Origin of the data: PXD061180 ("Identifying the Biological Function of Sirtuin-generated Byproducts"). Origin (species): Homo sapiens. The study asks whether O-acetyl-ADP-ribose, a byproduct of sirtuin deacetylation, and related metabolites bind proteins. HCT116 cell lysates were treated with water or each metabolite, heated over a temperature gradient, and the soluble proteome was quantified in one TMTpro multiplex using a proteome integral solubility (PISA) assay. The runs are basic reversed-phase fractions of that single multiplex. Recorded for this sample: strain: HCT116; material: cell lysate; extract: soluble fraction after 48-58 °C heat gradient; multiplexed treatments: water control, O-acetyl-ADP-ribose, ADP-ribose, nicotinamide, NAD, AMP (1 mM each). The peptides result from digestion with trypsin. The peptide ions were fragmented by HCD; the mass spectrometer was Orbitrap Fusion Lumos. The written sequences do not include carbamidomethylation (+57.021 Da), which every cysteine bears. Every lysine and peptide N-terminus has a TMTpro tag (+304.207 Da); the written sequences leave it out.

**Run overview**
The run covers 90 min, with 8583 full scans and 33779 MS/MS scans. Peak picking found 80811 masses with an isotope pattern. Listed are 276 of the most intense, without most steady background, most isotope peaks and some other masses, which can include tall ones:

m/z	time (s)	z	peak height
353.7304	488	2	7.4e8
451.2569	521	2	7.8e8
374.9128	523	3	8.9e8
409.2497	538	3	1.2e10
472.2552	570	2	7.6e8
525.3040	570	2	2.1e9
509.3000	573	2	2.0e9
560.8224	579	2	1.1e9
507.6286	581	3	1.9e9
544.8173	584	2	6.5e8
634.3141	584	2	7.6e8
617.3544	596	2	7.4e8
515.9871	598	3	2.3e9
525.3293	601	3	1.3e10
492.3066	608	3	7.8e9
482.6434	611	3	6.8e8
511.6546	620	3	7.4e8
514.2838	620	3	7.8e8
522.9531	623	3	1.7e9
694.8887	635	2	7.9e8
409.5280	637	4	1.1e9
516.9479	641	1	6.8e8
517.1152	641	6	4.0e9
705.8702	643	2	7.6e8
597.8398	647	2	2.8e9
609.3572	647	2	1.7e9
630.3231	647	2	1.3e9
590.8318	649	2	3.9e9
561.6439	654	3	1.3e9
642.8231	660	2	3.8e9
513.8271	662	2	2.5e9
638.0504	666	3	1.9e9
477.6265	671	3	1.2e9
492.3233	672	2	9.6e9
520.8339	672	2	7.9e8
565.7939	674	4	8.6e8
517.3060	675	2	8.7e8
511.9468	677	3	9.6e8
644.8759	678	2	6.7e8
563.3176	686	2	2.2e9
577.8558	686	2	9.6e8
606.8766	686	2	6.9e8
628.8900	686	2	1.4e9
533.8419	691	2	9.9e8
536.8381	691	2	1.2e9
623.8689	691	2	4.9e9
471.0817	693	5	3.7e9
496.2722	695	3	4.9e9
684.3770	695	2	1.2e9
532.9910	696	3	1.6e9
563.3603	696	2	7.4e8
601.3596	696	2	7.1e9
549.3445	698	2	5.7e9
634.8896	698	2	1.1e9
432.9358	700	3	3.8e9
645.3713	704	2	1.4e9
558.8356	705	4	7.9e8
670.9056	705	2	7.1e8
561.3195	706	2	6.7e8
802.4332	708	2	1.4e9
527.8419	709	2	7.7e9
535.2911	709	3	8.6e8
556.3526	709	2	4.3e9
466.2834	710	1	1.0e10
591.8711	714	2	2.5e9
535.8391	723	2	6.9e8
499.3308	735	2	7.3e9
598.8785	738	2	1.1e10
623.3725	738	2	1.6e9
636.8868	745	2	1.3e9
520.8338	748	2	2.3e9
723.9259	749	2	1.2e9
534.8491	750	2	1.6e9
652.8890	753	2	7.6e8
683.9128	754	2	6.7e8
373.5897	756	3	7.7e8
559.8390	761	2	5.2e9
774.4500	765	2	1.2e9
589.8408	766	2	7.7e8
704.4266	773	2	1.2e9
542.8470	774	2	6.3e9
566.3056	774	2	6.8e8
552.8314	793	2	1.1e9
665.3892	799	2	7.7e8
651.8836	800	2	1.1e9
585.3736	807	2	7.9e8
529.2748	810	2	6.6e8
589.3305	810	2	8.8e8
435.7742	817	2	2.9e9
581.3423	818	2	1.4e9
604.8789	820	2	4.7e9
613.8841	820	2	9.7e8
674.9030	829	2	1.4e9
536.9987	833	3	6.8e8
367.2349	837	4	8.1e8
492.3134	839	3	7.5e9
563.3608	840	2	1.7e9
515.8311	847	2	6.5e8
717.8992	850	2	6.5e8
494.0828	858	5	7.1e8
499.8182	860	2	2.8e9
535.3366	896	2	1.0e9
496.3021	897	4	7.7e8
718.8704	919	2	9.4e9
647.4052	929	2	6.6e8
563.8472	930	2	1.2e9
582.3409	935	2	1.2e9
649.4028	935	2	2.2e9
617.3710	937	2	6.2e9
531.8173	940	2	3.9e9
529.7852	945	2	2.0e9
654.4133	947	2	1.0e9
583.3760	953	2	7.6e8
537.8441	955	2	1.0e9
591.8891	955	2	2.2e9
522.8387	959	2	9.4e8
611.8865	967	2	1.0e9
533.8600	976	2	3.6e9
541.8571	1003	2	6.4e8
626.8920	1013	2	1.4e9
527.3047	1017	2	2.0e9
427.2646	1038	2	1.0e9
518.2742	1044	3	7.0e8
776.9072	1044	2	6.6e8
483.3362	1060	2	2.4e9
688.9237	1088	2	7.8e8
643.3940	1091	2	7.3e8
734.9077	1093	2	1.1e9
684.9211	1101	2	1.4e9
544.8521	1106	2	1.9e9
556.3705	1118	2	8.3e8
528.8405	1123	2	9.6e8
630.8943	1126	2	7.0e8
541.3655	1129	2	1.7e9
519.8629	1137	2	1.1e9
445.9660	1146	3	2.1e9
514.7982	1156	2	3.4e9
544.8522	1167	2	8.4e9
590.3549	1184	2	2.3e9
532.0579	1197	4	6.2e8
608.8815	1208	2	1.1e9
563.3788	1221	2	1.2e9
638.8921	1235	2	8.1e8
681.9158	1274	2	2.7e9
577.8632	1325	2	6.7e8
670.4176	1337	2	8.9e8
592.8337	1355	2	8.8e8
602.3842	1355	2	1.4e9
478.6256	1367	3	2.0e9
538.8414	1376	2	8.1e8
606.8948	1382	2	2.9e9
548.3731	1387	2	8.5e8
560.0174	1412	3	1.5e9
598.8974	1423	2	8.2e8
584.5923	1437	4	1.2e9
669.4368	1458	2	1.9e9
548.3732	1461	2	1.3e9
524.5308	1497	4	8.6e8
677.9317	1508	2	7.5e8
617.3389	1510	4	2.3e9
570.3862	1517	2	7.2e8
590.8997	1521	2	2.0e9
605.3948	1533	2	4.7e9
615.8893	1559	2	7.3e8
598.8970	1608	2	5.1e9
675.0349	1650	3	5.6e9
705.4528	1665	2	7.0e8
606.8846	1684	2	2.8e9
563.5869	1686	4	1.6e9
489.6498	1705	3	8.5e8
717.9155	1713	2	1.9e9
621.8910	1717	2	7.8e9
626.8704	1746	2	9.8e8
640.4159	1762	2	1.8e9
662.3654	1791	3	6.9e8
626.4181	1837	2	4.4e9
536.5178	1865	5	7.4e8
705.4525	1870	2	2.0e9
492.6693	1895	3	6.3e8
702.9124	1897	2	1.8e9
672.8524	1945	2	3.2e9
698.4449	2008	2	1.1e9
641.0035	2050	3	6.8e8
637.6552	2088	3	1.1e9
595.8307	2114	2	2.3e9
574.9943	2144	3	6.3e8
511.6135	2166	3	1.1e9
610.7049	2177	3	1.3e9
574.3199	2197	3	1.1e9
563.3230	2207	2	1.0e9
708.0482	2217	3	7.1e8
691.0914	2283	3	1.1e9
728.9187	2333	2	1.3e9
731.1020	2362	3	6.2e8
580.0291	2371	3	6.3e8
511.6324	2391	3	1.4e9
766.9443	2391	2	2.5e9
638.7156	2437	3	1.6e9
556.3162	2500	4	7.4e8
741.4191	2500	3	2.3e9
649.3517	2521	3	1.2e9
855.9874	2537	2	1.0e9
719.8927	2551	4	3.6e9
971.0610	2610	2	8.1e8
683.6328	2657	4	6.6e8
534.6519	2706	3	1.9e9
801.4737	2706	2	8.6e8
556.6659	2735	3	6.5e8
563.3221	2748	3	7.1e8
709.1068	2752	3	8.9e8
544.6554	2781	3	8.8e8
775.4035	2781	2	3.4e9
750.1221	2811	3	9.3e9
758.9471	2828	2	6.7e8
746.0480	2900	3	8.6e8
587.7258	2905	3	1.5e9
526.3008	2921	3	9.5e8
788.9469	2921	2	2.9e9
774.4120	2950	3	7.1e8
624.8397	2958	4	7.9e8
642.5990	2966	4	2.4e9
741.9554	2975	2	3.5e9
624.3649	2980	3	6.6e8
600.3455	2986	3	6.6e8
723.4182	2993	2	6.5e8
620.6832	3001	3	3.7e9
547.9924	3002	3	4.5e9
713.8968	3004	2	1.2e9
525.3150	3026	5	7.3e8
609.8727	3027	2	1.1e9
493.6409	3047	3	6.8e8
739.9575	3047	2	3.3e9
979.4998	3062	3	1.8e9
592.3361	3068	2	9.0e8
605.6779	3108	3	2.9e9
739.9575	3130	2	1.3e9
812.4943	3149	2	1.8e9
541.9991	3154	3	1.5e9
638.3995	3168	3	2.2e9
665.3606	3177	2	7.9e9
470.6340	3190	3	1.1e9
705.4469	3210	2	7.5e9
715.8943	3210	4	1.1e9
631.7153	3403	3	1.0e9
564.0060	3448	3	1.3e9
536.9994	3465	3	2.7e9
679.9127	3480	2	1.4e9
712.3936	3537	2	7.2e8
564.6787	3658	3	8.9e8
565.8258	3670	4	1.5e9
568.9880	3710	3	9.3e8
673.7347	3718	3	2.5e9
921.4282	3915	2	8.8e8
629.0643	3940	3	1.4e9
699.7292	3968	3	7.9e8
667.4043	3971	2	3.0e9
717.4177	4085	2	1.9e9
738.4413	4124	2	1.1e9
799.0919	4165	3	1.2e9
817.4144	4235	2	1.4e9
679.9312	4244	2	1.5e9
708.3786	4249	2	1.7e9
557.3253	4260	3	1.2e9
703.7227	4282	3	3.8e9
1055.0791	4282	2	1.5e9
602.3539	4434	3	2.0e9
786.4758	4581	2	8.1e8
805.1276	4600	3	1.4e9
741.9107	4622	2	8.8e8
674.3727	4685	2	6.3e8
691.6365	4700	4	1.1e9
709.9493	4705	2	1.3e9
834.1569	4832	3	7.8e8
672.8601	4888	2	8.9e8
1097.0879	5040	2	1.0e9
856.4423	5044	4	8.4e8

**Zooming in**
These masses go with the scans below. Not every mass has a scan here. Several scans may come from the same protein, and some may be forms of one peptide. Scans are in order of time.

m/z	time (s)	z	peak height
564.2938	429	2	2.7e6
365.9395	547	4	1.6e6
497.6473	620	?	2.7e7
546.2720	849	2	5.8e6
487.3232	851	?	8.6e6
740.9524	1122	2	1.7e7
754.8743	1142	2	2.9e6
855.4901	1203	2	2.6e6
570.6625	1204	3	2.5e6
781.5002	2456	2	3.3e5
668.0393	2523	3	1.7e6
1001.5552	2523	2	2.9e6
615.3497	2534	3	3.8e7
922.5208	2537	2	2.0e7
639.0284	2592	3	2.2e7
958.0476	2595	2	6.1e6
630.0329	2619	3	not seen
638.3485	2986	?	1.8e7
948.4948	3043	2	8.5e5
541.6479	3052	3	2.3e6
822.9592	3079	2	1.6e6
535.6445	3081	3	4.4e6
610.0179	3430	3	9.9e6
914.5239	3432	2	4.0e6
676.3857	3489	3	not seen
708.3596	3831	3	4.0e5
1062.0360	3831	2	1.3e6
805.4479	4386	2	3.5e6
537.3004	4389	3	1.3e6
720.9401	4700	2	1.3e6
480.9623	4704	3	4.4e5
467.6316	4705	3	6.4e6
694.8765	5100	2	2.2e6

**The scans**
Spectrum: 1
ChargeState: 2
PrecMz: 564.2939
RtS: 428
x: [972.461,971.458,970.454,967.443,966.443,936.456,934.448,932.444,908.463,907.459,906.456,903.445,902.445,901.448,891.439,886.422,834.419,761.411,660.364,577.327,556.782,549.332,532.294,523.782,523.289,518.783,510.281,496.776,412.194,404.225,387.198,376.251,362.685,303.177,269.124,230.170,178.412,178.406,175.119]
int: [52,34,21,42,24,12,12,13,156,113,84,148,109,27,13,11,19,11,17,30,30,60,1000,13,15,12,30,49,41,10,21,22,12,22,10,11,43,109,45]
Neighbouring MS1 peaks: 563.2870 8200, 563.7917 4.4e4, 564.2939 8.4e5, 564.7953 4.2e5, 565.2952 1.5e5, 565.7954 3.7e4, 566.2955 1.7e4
Annotated peaks:
532.294 → p-64^2
549.332 → a3
175.119 → y1
577.327 → b3
376.251 → b1
303.177 → y2
387.198 → y3-17
660.364 → b4-64
761.411 → b5-64
404.225 → y3
Top hit: ASNM(ox)TQR
P(correct): 90%
Protein: Lipopolysaccharide-responsive and beige-like anchor protein (LRBA, P50851)

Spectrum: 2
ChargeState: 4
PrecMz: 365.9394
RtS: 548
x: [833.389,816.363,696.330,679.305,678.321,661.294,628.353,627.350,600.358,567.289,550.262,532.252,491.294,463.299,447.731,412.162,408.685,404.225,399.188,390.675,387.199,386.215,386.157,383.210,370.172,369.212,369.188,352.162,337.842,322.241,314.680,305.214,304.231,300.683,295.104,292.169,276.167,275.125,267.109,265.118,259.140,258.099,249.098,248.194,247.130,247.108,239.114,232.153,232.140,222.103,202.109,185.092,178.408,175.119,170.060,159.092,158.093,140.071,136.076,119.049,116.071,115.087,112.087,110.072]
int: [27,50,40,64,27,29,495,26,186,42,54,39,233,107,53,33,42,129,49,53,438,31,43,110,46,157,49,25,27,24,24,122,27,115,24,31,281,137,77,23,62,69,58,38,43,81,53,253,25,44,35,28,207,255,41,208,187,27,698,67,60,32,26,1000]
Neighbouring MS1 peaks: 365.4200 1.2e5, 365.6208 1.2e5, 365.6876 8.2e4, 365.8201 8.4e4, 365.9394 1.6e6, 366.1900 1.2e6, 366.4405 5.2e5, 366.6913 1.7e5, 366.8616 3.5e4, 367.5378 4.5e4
Annotated peaks:
110.072 → Imm-H
136.076 → Imm-Y
628.353 → b2
387.199 → y3-17
276.167 → y2
175.119 → y1
491.294 → b1
159.092 → Imm-W
158.093 → y1-17
600.358 → a2
275.125 → int. HH
404.225 → y3
305.214 → whole tag
383.210 → b3^2
463.299 → a1
267.109 → int. HE
679.305 → y5-17
259.140 → y2-17
249.098 → int. HE-18
550.262 → y4-17
239.114 → int. HE-28
447.731 → b4^2
816.363 → y6-17
247.130 → int. HH-28
567.289 → y4
408.685 → y6-17^2
696.330 → y5
386.215 → y3-18
678.321 → y5-18
833.389 → y6
112.087 → Imm-R-17
314.680 → b2^2
Top hit: WHHEYQTR
P(correct): 99%
Protein: Lipopolysaccharide-responsive and beige-like anchor protein (LRBA, P50851)

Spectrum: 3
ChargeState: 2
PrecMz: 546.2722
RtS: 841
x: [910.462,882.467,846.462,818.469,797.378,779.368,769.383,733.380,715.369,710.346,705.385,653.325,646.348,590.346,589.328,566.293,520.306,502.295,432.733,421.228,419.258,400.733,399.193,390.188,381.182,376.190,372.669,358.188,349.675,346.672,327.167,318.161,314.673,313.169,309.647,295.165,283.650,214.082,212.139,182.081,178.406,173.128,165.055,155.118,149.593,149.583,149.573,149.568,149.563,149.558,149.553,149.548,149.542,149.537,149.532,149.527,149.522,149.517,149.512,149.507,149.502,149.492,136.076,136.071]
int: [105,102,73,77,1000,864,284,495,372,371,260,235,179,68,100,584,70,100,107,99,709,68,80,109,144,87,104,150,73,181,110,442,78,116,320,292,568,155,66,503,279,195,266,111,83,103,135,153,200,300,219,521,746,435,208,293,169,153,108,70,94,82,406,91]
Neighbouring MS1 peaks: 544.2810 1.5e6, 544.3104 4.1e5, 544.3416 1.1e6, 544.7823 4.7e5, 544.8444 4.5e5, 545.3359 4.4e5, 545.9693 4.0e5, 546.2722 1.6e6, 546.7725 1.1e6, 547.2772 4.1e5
Annotated peaks:
797.378 → b5
779.368 → b5-18
419.258 → b1
566.293 → b2
182.081 → y1
733.380 → b5-64
136.076 → Imm-Y
710.346 → b4
295.165 → y2
769.383 → a5
653.325 → b3
646.348 → b4-64
910.462 → b6
882.467 → a6
502.295 → b2-64
589.328 → b3-64
846.462 → b6-64
Top hit: NM(ox)SGSLY
P(correct): 99%
Protein: FACT complex subunit SSRP1 (SSRP1, Q08945)

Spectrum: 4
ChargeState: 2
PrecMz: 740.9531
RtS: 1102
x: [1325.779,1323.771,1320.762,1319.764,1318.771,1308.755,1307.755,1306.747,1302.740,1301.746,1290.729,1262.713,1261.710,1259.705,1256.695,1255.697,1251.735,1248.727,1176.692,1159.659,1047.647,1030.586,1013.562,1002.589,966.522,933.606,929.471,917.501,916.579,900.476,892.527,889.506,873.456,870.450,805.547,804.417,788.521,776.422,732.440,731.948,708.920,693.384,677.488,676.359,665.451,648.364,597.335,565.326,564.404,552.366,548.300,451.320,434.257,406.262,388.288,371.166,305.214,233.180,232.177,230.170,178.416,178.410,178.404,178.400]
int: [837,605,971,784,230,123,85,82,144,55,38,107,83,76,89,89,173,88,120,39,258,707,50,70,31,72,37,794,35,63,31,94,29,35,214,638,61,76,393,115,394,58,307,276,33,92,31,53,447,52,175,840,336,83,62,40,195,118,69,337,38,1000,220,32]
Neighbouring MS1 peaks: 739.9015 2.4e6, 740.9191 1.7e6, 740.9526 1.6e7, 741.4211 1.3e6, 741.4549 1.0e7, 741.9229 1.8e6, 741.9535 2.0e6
Annotated peaks:
451.320 → y1
917.501 → b5
1030.586 → b6
804.417 → b4
564.404 → y2
732.440 → p-17^2
434.257 → b1
677.488 → y3
676.359 → b3
1047.647 → y6
805.547 → y4
305.214 → whole tag
548.300 → b2
731.948 → p-18^2
889.506 → a5
648.364 → a3
406.262 → a1
776.422 → a4
933.606 → y5
1002.589 → a6
900.476 → b5-17
788.521 → y4-17
1013.562 → b6-17
371.166 → int. NQQ
916.579 → y5-17
Top hit: ENQQLIK
P(correct): 99%
Protein: Transforming acidic coiled-coil-containing protein 3 (TACC3, Q9Y6A5)

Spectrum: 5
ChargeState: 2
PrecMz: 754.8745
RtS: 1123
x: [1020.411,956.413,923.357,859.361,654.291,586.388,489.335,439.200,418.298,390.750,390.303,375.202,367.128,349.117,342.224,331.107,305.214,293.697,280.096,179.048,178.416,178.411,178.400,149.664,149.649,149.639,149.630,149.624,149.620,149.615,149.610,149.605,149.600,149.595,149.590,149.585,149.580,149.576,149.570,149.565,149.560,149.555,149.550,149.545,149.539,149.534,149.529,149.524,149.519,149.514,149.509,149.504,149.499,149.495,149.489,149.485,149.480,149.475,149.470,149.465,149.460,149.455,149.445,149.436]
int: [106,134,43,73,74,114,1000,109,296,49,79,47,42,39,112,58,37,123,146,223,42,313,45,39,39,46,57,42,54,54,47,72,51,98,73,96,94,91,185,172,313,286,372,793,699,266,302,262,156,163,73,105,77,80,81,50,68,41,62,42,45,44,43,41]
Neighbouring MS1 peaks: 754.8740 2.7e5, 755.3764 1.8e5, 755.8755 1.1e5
Annotated peaks:
489.335 → b2
418.298 → b1
179.048 → y1
280.096 → y2
956.413 → y9-64
586.388 → b3
439.200 → int. PPPM(ox)
1020.411 → y9
390.303 → a1
654.291 → int. PPPM(ox)SQ
859.361 → y8-64
923.357 → y8
367.128 → y3
349.117 → y3-18
305.214 → whole tag
Top hit: LAPPPM(ox)SQSTC
P(correct): 99%
Protein: Protein ITPRID2 (ITPRID2, P28290)

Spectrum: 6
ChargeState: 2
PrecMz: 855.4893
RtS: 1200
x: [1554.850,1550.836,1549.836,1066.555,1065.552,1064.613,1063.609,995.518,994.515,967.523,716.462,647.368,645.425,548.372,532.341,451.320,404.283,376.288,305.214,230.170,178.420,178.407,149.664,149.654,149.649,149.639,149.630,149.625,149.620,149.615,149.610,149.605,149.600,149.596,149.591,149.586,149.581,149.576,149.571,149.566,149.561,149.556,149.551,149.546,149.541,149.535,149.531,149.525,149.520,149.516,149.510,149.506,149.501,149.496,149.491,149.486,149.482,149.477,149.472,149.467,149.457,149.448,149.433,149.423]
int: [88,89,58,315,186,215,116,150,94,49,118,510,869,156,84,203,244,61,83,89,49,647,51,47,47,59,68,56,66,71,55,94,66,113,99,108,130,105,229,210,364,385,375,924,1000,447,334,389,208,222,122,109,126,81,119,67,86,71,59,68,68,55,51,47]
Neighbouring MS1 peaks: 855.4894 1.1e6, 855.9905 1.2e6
Annotated peaks:
645.425 → y3
647.368 → b3
404.283 → b1
451.320 → y1
1065.552 → b7
548.372 → y2
716.462 → y4
1063.609 → y7
994.515 → b6
532.341 → b2
305.214 → whole tag
376.288 → a1
Top hit: VQDPSYAPPK
P(correct): 99%
Protein: Partitioning defective 3 homolog (PARD3, Q8TEW0)

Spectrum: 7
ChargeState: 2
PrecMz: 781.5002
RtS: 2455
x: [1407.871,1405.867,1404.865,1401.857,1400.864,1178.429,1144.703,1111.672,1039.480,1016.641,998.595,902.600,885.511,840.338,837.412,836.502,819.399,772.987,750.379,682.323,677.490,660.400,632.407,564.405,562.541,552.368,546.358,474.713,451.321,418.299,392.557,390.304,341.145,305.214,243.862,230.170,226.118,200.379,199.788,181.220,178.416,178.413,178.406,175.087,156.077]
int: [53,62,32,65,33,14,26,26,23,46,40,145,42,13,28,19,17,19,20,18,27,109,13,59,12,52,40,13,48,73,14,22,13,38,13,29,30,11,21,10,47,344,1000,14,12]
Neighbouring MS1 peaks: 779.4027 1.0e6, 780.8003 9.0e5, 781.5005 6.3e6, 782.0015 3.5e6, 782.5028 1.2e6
Annotated peaks:
902.600 → y5
660.400 → b3
418.299 → b1
564.405 → y2
451.321 → y1
1016.641 → y6
885.511 → b5
998.595 → b6
546.358 → b2
305.214 → whole tag
677.490 → y3
1144.703 → y7
1111.672 → b7
390.304 → a1
772.987 → p-17^2
632.407 → a3
Top hit: IQNPQILK
P(correct): 99%
Protein: Lipopolysaccharide-responsive and beige-like anchor protein (LRBA, P50851)

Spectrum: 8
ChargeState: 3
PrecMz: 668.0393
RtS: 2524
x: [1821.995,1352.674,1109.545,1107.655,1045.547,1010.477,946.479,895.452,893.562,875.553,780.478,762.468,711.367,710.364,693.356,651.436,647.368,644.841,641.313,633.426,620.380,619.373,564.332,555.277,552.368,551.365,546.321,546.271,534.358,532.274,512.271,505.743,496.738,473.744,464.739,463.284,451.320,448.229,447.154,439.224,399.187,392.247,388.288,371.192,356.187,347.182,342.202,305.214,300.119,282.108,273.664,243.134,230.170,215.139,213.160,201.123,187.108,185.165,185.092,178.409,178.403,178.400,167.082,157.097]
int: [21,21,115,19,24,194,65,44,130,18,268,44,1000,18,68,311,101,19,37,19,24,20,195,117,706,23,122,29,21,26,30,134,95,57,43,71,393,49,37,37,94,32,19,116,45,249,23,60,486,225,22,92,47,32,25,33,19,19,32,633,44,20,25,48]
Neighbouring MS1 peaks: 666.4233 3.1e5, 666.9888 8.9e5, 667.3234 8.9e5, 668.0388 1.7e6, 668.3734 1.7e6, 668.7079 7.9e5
Annotated peaks:
711.367 → b4
552.368 → y2
300.119 → int. PSD
451.320 → y1
651.436 → y3
780.478 → y4
282.108 → int. PSD-18
564.332 → b3
1010.477 → b7
893.562 → y5
546.321 → b3-18
1109.545 → b8
647.368 → b4-64
399.187 → int. PSDV
243.134 → int. LE
463.284 → b2
693.356 → b4-18
946.479 → b7-64
305.214 → whole tag
157.097 → int. PS-28
895.452 → b6
762.468 → y4-18
641.313 → int. PSDVLE
447.154 → int. M(ox)PSD
201.123 → int. VT
185.092 → int. PS
215.139 → int. LE-28
392.247 → b1
512.271 → int. PSDVL
167.082 → int. PS-18
213.160 → int. VL
1045.547 → b8-64
342.202 → int. VLE
534.358 → y2-18
1107.655 → y7
185.165 → int. VL-28
633.426 → y3-18
875.553 → y5-18
Top hit: SATM(ox)PSDVLEVTK
P(correct): 99%
Protein: Eukaryotic initiation factor 4A-I (EIF4A1, P60842)

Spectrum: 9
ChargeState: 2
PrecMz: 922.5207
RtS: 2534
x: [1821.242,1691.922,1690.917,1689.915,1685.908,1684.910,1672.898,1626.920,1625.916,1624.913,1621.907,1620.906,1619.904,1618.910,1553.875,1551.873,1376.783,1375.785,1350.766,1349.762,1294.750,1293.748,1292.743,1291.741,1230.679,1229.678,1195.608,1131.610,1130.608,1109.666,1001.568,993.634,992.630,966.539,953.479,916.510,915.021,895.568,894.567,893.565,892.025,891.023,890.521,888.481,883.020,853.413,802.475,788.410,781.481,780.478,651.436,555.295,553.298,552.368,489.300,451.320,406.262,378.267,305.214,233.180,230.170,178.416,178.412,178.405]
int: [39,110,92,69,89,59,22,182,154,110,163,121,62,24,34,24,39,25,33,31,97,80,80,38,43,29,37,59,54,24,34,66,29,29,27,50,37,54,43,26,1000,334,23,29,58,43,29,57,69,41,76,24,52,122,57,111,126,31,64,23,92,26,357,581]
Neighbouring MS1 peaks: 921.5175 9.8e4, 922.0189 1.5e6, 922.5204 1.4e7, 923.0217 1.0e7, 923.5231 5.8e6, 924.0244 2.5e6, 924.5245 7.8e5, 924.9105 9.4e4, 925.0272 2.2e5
Relative to scan 8, the neutral mass is about 158.07 Da lighter. Recurring here: that scan's y1, y2, y3, y4 and y5. Shifted by that mass: scan 8's b3 to 406.262 (b1 here), b4 to 553.298 (b2 here).
Annotated peaks:
406.262 → b1
552.368 → y2
451.320 → y1
651.436 → y3
305.214 → whole tag
788.410 → b5-64
489.300 → b2-64
553.298 → b2
780.478 → y4
1291.741 → y9
378.267 → a1
992.630 → y6
893.565 → y5
890.521 → p-64^2
Top hit: TM(ox)PSDVLEVTK
P(correct): 90%
Protein: Eukaryotic initiation factor 4A-I (EIF4A1, P60842)

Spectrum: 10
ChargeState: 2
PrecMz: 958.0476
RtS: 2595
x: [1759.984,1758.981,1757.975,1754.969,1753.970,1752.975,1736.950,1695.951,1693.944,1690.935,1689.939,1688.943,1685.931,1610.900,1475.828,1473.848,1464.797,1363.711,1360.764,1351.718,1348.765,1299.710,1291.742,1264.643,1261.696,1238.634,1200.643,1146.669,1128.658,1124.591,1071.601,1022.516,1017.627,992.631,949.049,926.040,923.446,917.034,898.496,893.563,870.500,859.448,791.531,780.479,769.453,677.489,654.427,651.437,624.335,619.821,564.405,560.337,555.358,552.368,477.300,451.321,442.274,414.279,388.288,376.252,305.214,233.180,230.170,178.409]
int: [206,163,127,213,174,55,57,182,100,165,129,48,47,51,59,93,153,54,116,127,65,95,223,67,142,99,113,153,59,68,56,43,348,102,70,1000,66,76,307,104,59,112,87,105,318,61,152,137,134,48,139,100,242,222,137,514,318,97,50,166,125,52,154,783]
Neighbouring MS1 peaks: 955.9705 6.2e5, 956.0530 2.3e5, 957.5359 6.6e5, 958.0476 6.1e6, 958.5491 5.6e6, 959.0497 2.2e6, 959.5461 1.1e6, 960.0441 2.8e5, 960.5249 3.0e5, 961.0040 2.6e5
Relative to scan 9, this peptide measures about 71.05 Da heavier. Shared peaks include scan 9's y1, y2, y3, y4, y5, y6 and y9.
Annotated peaks:
926.040 → p-64^2
451.321 → y1
1291.742 → y9
552.368 → y2
376.252 → b1
651.437 → y3
477.300 → b2
624.335 → b3
305.214 → whole tag
1200.643 → b9-64
859.448 → b6-64
780.479 → y4
893.563 → y5
992.631 → y6
560.337 → b3-64
1299.710 → b10-64
1264.643 → b9
923.446 → b6
1475.828 → y11-64
1071.601 → b8-64
1363.711 → b10
1022.516 → b7
Top hit: ATM(ox)PSDVLEVTK
P(correct): 90%
Protein: Eukaryotic initiation factor 4A-I (EIF4A1, P60842)

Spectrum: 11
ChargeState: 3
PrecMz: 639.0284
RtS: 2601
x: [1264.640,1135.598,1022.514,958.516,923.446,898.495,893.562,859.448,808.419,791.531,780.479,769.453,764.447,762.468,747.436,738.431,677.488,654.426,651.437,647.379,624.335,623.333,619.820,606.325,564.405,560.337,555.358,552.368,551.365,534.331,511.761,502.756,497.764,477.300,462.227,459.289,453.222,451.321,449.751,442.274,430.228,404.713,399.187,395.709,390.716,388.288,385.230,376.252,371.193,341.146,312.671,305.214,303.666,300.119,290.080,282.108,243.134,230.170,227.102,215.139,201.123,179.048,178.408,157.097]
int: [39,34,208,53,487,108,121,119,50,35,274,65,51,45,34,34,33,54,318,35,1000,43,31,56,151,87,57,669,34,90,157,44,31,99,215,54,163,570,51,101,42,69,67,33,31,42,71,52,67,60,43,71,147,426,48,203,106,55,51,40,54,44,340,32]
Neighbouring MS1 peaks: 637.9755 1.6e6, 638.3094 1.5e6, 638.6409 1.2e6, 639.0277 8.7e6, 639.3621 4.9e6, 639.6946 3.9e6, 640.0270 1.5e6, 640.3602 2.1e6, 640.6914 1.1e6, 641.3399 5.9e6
Same neutral mass as scan 10, in a different charge state and at about the same time. The peaks in common include scan 10's b6, b7, b9, y1, y2, y3, y4 and y5.
Annotated peaks:
624.335 → b3
552.368 → y2
451.321 → y1
923.446 → b6
300.119 → int. PSD
651.437 → y3
780.479 → y4
1022.514 → b7
282.108 → int. PSD-18
893.562 → y5
859.448 → b6-64
243.134 → int. LE
477.300 → b2
560.337 → b3-64
305.214 → whole tag
399.187 → int. PSDV
606.325 → b3-18
459.289 → b2-18
201.123 → int. VT
958.516 → b7-64
376.252 → b1
808.419 → b5
762.468 → y4-18
215.139 → int. LE-28
1264.640 → b9
1135.598 → b8
Top hit: ATM(ox)PSDVLEVTK
P(correct): 99%
Protein: Eukaryotic initiation factor 4A-I (EIF4A1, P60842)

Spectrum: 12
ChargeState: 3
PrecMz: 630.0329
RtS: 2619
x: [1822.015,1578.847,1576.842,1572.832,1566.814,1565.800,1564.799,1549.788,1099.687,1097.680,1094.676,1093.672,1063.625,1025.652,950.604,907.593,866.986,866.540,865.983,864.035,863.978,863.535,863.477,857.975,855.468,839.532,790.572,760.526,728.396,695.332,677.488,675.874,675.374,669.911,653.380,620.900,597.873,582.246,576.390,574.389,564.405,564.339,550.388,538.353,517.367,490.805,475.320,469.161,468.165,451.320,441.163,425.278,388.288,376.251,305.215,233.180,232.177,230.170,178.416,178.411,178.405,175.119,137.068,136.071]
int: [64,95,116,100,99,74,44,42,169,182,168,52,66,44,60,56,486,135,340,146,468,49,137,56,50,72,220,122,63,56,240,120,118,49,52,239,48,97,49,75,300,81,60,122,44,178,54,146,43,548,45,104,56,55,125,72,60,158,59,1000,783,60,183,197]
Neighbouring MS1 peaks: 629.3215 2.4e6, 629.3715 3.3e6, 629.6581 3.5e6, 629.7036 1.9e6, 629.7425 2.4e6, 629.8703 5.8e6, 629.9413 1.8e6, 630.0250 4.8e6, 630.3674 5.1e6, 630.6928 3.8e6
Annotated peaks:
451.320 → y1
305.215 → whole tag
538.353 → y2
675.874 → b9^2 13C
675.374 → b9^2
574.389 → b3
376.251 → b1
475.320 → b2
653.380 → y3
Top hit: AVVFRDIEDSK picked at isotope +1
P(correct): 75%
Protein: Lipopolysaccharide-responsive and beige-like anchor protein (LRBA, P50851), if the peptide is right

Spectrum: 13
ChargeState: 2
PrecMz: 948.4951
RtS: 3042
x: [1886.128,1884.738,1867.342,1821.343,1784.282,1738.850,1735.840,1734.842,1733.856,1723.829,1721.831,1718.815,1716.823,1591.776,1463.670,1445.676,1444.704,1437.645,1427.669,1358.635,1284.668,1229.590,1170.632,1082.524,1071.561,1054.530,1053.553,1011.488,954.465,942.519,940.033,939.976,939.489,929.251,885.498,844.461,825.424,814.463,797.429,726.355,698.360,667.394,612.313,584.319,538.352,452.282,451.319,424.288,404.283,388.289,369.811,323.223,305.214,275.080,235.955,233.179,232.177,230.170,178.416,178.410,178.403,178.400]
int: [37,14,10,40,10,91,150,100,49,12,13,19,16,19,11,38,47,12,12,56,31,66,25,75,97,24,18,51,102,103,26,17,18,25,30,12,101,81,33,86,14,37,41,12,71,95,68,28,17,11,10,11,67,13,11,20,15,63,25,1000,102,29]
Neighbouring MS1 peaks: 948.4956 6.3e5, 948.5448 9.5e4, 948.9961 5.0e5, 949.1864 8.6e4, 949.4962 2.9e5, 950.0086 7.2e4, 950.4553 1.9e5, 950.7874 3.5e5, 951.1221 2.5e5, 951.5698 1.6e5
Annotated peaks:
942.519 → y6
954.465 → b5
825.424 → b4
1071.561 → y7
452.282 → b1
726.355 → b3
814.463 → y4
1082.524 → b7
538.352 → y2
451.319 → y1
305.214 → whole tag
1229.590 → b8
1358.635 → b9
1011.488 → b6
1444.704 → y10
612.313 → b2
1445.676 → b10
667.394 → y3
797.429 → y4-17
1284.668 → y9
885.498 → y5
424.288 → a1
1170.632 → y8
1054.530 → y7-17
939.489 → p-18^2
1053.553 → y7-18
939.976 → p-17^2
698.360 → a3
275.080 → int. CN
1427.669 → b10-18
584.319 → a2
Top hit: FCNVEGAFESK
P(correct): 99%
Protein: Isoform LCRMP-4 of Dihydropyrimidinase-related protein 3 (DPYSL3, Q14195-2)

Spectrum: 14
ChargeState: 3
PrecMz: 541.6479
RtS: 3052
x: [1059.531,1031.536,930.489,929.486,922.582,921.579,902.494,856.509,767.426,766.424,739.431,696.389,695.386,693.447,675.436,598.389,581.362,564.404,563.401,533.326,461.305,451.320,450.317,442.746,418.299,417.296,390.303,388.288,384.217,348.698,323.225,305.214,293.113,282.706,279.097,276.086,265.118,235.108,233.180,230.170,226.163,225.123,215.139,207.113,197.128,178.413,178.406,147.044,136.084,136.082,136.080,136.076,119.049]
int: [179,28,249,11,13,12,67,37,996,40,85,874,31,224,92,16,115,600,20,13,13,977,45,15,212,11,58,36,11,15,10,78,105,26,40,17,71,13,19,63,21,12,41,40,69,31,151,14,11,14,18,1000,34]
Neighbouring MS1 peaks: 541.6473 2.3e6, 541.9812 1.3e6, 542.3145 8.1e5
Annotated peaks:
136.076 → Imm-Y
767.426 → b4
451.320 → y1
696.389 → b3
564.404 → y2
930.489 → b5
693.447 → y3
418.299 → b1
1059.531 → b6
581.362 → b2
293.113 → int. YE
675.436 → y3-18
739.431 → a4
305.214 → whole tag
265.118 → int. YE-28
902.494 → a5
390.303 → a1
207.113 → int. AY-28
279.097 → int. YD
856.509 → y4
1031.536 → a6
282.706 → y2^2
226.163 → y1^2
235.108 → int. AY
Top hit: LYDAYELK
P(correct): 99%
Protein: Annexin A5 (ANXA5, P08758)

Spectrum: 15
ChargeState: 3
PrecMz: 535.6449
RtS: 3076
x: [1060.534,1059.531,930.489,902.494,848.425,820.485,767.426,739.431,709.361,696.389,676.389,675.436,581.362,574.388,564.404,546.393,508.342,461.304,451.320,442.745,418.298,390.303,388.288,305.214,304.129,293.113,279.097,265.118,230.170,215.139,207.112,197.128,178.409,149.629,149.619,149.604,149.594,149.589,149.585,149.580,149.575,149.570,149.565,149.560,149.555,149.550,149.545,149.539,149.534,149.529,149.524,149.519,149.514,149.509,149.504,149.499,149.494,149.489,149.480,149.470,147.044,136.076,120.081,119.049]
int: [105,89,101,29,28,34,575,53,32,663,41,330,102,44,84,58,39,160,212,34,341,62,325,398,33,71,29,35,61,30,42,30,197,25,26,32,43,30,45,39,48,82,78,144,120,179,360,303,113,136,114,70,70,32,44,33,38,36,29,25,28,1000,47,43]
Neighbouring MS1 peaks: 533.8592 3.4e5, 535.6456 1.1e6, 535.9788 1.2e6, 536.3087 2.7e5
Relative to scan 14, the neutral mass is about 18.01 Da lighter. Shared peaks include scan 14's b1, b2, b3, b4, b5, y1 and y2. Shifted by that mass: that scan's y3 to 675.436.
Annotated peaks:
136.076 → Imm-Y
696.389 → b3
767.426 → b4
305.214 → whole tag
418.298 → b1
675.436 → y3
451.320 → y1
581.362 → b2
930.489 → b5
564.404 → y2
390.303 → a1
546.393 → y2-18
739.431 → a4
820.485 → y4-18
902.494 → a5
279.097 → int. YD
Top hit: LYDAYE(-h2o)LK
P(correct): 85%
Protein: Annexin A5 (ANXA5, P08758)

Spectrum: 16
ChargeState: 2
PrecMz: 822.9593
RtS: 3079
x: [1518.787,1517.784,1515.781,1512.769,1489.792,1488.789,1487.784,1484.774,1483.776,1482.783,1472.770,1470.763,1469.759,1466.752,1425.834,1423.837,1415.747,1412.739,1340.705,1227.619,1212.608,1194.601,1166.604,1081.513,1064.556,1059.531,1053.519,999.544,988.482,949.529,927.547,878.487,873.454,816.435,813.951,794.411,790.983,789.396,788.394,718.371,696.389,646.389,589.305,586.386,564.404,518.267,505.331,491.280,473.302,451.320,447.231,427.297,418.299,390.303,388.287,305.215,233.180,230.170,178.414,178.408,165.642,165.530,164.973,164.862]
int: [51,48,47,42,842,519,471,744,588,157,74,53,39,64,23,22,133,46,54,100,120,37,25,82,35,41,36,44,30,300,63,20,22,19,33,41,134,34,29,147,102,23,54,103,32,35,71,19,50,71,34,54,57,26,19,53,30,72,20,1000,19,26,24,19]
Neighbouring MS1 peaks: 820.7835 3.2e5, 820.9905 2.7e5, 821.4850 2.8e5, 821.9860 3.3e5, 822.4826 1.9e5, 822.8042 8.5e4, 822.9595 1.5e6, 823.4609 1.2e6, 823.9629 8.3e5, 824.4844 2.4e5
Annotated peaks:
949.529 → y5
696.389 → b3
1227.619 → y7
1081.513 → b6
451.320 → y1
418.299 → b1
305.215 → whole tag
1194.601 → b7
1053.519 → a6
1064.556 → y6
813.951 → p-18^2
564.404 → y2
390.303 → a1
1166.604 → a7
878.487 → y4
Top hit: LYDAYELK with a sodium ion in place of a proton (+21.982 Da); the site is not settled
P(correct): 40%
Protein: Annexin A5 (ANXA5, P08758), if the peptide is right

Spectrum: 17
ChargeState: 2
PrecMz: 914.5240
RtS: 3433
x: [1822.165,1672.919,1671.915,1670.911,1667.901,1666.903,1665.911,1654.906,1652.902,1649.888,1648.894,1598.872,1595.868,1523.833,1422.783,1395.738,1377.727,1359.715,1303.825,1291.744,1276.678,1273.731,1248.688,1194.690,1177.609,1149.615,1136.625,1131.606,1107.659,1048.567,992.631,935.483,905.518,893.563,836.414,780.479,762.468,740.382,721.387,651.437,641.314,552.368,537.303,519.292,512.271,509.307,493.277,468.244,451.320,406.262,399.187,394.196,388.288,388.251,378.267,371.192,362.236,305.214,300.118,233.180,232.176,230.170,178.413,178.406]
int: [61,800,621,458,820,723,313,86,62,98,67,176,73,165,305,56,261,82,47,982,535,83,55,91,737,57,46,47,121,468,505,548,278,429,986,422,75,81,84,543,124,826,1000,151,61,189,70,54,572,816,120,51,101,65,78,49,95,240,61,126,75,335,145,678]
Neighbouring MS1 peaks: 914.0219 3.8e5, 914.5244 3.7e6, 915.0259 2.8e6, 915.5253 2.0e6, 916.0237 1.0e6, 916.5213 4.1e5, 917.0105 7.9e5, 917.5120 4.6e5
Relative to scan 9, the neutral mass is about 15.99 Da lighter. Shared peaks include scan 9's b1, y1, y2, y3, y4, y5, y6 and y9. Moved by the same mass: scan 9's b2 to 537.303.
Annotated peaks:
537.303 → b2
836.414 → b5
1291.744 → y9
552.368 → y2
406.262 → b1
1177.609 → b8
451.320 → y1
935.483 → b6
651.437 → y3
1276.678 → b9
992.631 → y6
1048.567 → b7
893.563 → y5
780.479 → y4
1422.783 → y10
905.518 → p-18^2
1377.727 → b10
305.214 → whole tag
509.307 → a2
519.292 → b2-18
641.314 → int. PSDVLE
1107.659 → y7
399.187 → int. PSDV
1194.690 → y8
721.387 → b4
1273.731 → y9-18
1359.715 → b10-18
378.267 → a1
762.468 → y4-18
300.118 → int. PSD
512.271 → int. PSDVL
1149.615 → a8
1248.688 → a9
Top hit: TMPSDVLEVTK
P(correct): 99%
Protein: Eukaryotic initiation factor 4A-I (EIF4A1, P60842)

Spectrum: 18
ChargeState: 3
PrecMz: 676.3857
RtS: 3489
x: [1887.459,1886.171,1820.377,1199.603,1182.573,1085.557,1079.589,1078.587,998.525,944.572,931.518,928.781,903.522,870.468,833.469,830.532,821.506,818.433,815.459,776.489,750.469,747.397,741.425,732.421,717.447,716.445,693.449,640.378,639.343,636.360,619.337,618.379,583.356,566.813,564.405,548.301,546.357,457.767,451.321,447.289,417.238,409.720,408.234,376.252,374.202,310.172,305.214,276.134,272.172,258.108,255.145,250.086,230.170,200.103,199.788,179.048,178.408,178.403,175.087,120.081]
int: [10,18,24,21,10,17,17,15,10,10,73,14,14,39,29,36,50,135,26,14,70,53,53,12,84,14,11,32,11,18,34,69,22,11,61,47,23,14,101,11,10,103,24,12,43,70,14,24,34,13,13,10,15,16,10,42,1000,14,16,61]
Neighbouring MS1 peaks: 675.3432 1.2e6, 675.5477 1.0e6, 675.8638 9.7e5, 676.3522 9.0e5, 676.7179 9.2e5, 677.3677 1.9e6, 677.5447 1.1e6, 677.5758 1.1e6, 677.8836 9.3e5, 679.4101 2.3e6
Annotated peaks:
818.433 → b5
451.321 → y1
931.518 → b6
750.469 → y4
120.081 → Imm-F
564.405 → y2
747.397 → b4
821.506 → y5
548.301 → b2
619.337 → b3
1079.589 → b7 13C
1078.587 → b7
903.522 → a6
305.214 → whole tag
258.108 → int. AGE
693.449 → y3
Top hit: QDAQALFQAGELK
P(correct): 99%
Protein: Annexin A5 (ANXA5, P08758)

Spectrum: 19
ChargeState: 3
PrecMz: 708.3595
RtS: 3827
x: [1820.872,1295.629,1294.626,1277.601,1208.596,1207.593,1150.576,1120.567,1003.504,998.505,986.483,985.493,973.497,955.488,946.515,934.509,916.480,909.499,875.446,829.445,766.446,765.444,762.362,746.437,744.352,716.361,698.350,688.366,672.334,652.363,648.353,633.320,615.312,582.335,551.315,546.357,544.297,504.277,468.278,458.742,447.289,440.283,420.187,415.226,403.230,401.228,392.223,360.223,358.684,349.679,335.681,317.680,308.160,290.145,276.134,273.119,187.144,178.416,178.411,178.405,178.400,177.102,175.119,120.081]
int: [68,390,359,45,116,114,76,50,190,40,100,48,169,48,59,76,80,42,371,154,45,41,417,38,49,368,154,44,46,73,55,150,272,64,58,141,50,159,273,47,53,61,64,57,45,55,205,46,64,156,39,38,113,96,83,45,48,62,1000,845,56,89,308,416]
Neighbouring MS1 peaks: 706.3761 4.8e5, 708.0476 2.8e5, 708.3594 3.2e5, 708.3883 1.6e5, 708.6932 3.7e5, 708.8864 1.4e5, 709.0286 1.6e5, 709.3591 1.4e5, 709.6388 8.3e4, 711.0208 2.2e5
Annotated peaks:
762.362 → y6
120.081 → Imm-F
1295.629 → y11 13C
875.446 → y7
716.361 → b3
1294.626 → y11
175.119 → y1
468.278 → b1
615.312 → b2
1003.504 → y8
973.497 → b6
504.277 → y4
829.445 → b4
698.350 → b3-18
633.320 → y5
1208.596 → y10 13C
1207.593 → y10
308.160 → y5-18^2
986.483 → y8-17
290.145 → y2
276.134 → int. FQ
916.480 → b5
1150.576 → y9
652.363 → b3-64
420.187 → int. SGFQ
440.283 → a1
551.315 → b2-64
1120.567 → b7
744.352 → y6-18
985.493 → y8-18
955.488 → b6-18
273.119 → y2-17
1277.601 → y11-17
403.230 → y3
688.366 → a3
909.499 → b6-64
765.444 → b4-64
Top hit: YM(ox)TISGFQIEETIDR
P(correct): 99%
Protein: Annexin A5 (ANXA5, P08758)

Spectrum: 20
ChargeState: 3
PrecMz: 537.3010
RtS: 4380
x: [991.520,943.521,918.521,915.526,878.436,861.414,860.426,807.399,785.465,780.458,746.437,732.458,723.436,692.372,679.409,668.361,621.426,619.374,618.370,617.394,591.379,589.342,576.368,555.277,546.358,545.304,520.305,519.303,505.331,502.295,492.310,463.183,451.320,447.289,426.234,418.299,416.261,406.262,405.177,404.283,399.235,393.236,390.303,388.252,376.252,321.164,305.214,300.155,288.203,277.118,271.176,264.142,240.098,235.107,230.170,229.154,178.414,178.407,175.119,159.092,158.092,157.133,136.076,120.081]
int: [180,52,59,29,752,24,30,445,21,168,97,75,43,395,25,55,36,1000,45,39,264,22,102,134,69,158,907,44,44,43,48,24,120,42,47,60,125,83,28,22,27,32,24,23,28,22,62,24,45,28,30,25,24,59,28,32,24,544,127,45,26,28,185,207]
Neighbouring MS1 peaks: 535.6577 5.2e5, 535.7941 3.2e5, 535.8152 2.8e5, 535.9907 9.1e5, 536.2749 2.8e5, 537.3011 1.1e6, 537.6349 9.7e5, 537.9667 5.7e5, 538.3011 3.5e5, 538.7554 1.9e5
Annotated peaks:
619.374 → b3
520.305 → b2
878.436 → y7
807.399 → y6
692.372 → y5
591.379 → a3
120.081 → Imm-F
991.520 → y8
545.304 → y4
175.119 → y1
416.261 → y3
406.262 → b1
732.458 → b4
305.214 → whole tag
918.521 → b6
492.310 → a2
288.203 → y2
502.295 → b2-18
860.426 → y7-18
271.176 → y2-17
277.118 → int. FE
405.177 → int. FEQ
399.235 → y3-17
158.092 → y1-17
300.155 → int. LAD
861.414 → y7-17
463.183 → int. ADFE
Top hit: TNVLADFEQLR
P(correct): 99%
Protein: Tripartite motif-containing protein 5 (TRIM5, Q9C035)

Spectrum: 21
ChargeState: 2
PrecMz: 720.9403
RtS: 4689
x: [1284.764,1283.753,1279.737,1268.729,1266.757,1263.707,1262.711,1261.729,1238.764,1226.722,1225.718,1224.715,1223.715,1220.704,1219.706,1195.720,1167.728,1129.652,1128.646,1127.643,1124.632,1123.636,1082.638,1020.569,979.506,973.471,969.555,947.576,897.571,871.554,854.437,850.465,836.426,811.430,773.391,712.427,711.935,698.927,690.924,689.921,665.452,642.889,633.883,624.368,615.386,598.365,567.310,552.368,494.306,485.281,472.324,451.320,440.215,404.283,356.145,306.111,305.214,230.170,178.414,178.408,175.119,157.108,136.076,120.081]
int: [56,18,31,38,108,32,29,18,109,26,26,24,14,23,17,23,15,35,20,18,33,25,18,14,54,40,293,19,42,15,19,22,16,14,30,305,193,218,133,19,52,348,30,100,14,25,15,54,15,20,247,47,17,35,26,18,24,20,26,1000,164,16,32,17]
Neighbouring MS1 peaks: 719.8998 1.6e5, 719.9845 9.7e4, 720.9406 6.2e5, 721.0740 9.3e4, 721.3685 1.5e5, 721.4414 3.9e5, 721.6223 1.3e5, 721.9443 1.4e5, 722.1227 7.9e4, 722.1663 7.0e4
Annotated peaks:
712.427 → p-17^2
969.555 → b6
472.324 → y4
711.935 → p-18^2
175.119 → y1
1238.764 → a9
1266.757 → b9
404.283 → b1
305.214 → whole tag
1195.720 → b8
1082.638 → b7
157.108 → y1-18
1167.728 → a8
1020.569 → y9-17
811.430 → y7
Top hit: VLITTDLLAR with a sodium ion in place of a proton (+21.982 Da); the site is not settled
P(correct): 90%
Protein: Eukaryotic initiation factor 4A-I (EIF4A1, P60842) (or a close relative)

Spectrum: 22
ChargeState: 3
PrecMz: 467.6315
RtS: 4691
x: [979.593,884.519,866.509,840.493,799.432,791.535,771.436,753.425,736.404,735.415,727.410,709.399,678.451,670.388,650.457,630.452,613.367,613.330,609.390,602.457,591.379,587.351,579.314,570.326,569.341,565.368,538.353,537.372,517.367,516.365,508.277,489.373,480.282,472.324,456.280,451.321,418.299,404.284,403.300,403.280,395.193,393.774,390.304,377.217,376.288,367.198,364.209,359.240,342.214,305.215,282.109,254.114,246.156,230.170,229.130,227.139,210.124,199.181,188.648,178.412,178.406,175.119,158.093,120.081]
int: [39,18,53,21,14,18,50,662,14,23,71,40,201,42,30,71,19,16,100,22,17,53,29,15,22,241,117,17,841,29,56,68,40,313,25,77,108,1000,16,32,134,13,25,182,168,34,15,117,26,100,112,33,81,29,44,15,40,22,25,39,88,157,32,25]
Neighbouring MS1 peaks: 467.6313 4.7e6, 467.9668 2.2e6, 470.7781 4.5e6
Compared with scan 21, this peptide measures about 39.99 Da lighter. Recurring here: that scan's b1, y1 and y4. Moved by the same mass: that scan's y7 to 771.436.
Annotated peaks:
404.284 → b1
517.367 → b2
753.425 → y7-18
472.324 → y4
377.217 → y7-18^2
376.288 → a1
175.119 → y1
359.240 → y3
305.215 → whole tag
246.156 → y2
630.452 → b3
489.373 → a2
587.351 → y5
866.509 → y8-18
771.436 → y7
229.130 → y2-17
670.388 → y6
979.593 → y9-18
158.093 → y1-17
342.214 → y3-17
569.341 → y5-18
602.457 → a3
884.519 → y8
570.326 → y5-17
Top hit: VLITT(-h2o)DLLAR
P(correct): 75%
Alternative assignments: VLIT(-h2o)TDLLAR (15%)
Protein: Eukaryotic initiation factor 4A-I (EIF4A1, P60842) (or a close relative)

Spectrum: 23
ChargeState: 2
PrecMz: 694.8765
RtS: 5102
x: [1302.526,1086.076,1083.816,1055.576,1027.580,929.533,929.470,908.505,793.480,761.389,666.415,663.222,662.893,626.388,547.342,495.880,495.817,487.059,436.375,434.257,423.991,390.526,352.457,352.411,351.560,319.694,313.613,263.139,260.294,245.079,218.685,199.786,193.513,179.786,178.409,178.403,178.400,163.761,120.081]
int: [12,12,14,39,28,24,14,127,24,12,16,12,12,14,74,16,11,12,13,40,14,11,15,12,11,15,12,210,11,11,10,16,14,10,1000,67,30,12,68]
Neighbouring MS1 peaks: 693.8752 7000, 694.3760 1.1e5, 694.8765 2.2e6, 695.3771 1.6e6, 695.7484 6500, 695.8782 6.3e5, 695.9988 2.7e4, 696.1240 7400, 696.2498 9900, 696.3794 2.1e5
Annotated peaks:
263.139 → y2
908.505 → b5
547.342 → b2
120.081 → Imm-F
434.257 → b1
1055.576 → b6
1027.580 → a6
793.480 → b4
666.415 → a3
Top hit: EIFVDFAPF
P(correct): 99%
Protein: Lipopolysaccharide-responsive and beige-like anchor protein (LRBA, P50851) (or a close relative)

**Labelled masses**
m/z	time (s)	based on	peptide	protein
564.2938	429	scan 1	ASNM(ox)TQR	LRBA
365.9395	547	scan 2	WHHEYQTR	LRBA
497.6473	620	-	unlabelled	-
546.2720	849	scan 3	NM(ox)SGSLY	SSRP1
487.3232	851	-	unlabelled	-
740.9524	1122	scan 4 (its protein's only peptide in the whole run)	ENQQLIK	TACC3 (rests on one peptide)
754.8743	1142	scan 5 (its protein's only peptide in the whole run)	LAPPPM(ox)SQSTC	ITPRID2 (rests on one peptide)
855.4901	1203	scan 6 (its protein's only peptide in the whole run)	VQDPSYAPPK	PARD3 (rests on one peptide)
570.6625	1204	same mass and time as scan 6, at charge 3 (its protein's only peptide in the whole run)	VQDPSYAPPK	PARD3 (rests on one peptide)
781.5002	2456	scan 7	IQNPQILK	LRBA
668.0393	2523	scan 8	SATM(ox)PSDVLEVTK	EIF4A1
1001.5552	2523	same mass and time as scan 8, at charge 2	SATM(ox)PSDVLEVTK	EIF4A1
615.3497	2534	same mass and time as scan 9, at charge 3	TM(ox)PSDVLEVTK	EIF4A1
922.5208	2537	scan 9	TM(ox)PSDVLEVTK	EIF4A1
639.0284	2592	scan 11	ATM(ox)PSDVLEVTK	EIF4A1
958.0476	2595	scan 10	ATM(ox)PSDVLEVTK	EIF4A1
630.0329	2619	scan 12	AVVFRDIEDSK picked at isotope +1 (uncertain)	LRBA, if the peptide is right
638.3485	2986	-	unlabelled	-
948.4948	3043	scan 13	FCNVEGAFESK	DPYSL3
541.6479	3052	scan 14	LYDAYELK	ANXA5
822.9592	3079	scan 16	LYDAYELK + a sodium ion in place of a proton (+21.982 Da) (site open) (only a guess)	ANXA5, if the peptide is right
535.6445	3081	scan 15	LYDAYE(-h2o)LK	ANXA5
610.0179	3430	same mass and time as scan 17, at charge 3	TMPSDVLEVTK	EIF4A1
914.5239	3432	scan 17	TMPSDVLEVTK	EIF4A1
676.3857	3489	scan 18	QDAQALFQAGELK	ANXA5
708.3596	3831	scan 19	YM(ox)TISGFQIEETIDR	ANXA5
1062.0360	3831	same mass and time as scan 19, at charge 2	YM(ox)TISGFQIEETIDR	ANXA5
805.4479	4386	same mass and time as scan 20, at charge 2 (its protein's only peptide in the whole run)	TNVLADFEQLR	TRIM5 (rests on one peptide)
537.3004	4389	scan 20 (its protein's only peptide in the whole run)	TNVLADFEQLR	TRIM5 (rests on one peptide)
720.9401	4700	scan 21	VLITTDLLAR with a sodium ion in place of a proton (+21.982 Da) (unlocalised)	EIF4A1 (or a close relative)
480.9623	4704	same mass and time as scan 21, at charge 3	VLITTDLLAR + a sodium ion in place of a proton (+21.982 Da) (site open)	EIF4A1 (or a close relative)
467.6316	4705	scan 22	VLITT(-h2o)DLLAR (site uncertain)	EIF4A1 (or a close relative)
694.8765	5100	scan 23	EIFVDFAPF	LRBA (or a close relative)

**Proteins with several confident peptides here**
- Scans 1, 2, 7 and 23: 4 peptides of Lipopolysaccharide-responsive and beige-like anchor protein (LRBA, P50851). These scans cover residues 813-820, 1813-1821, 2208-2214 and 2855-2862 of its 2863 residues. 1 of the peptides could also come from a close relative. Scan 12 may belong here too.
- Scans 8, 9, 10, 11, 17, 21 and 22: 4 peptides of Eukaryotic initiation factor 4A-I (EIF4A1, P60842). These scans cover residues 213-225 and 325-334 of its 406 residues. 1 of the peptides could also come from a close relative.
- Scans 14, 15, 18 and 19: 3 peptides of Annexin A5 (ANXA5, P08758). These scans cover residues 90-97, 174-186 and 213-227 of its 320 residues. Scan 16 may belong here too.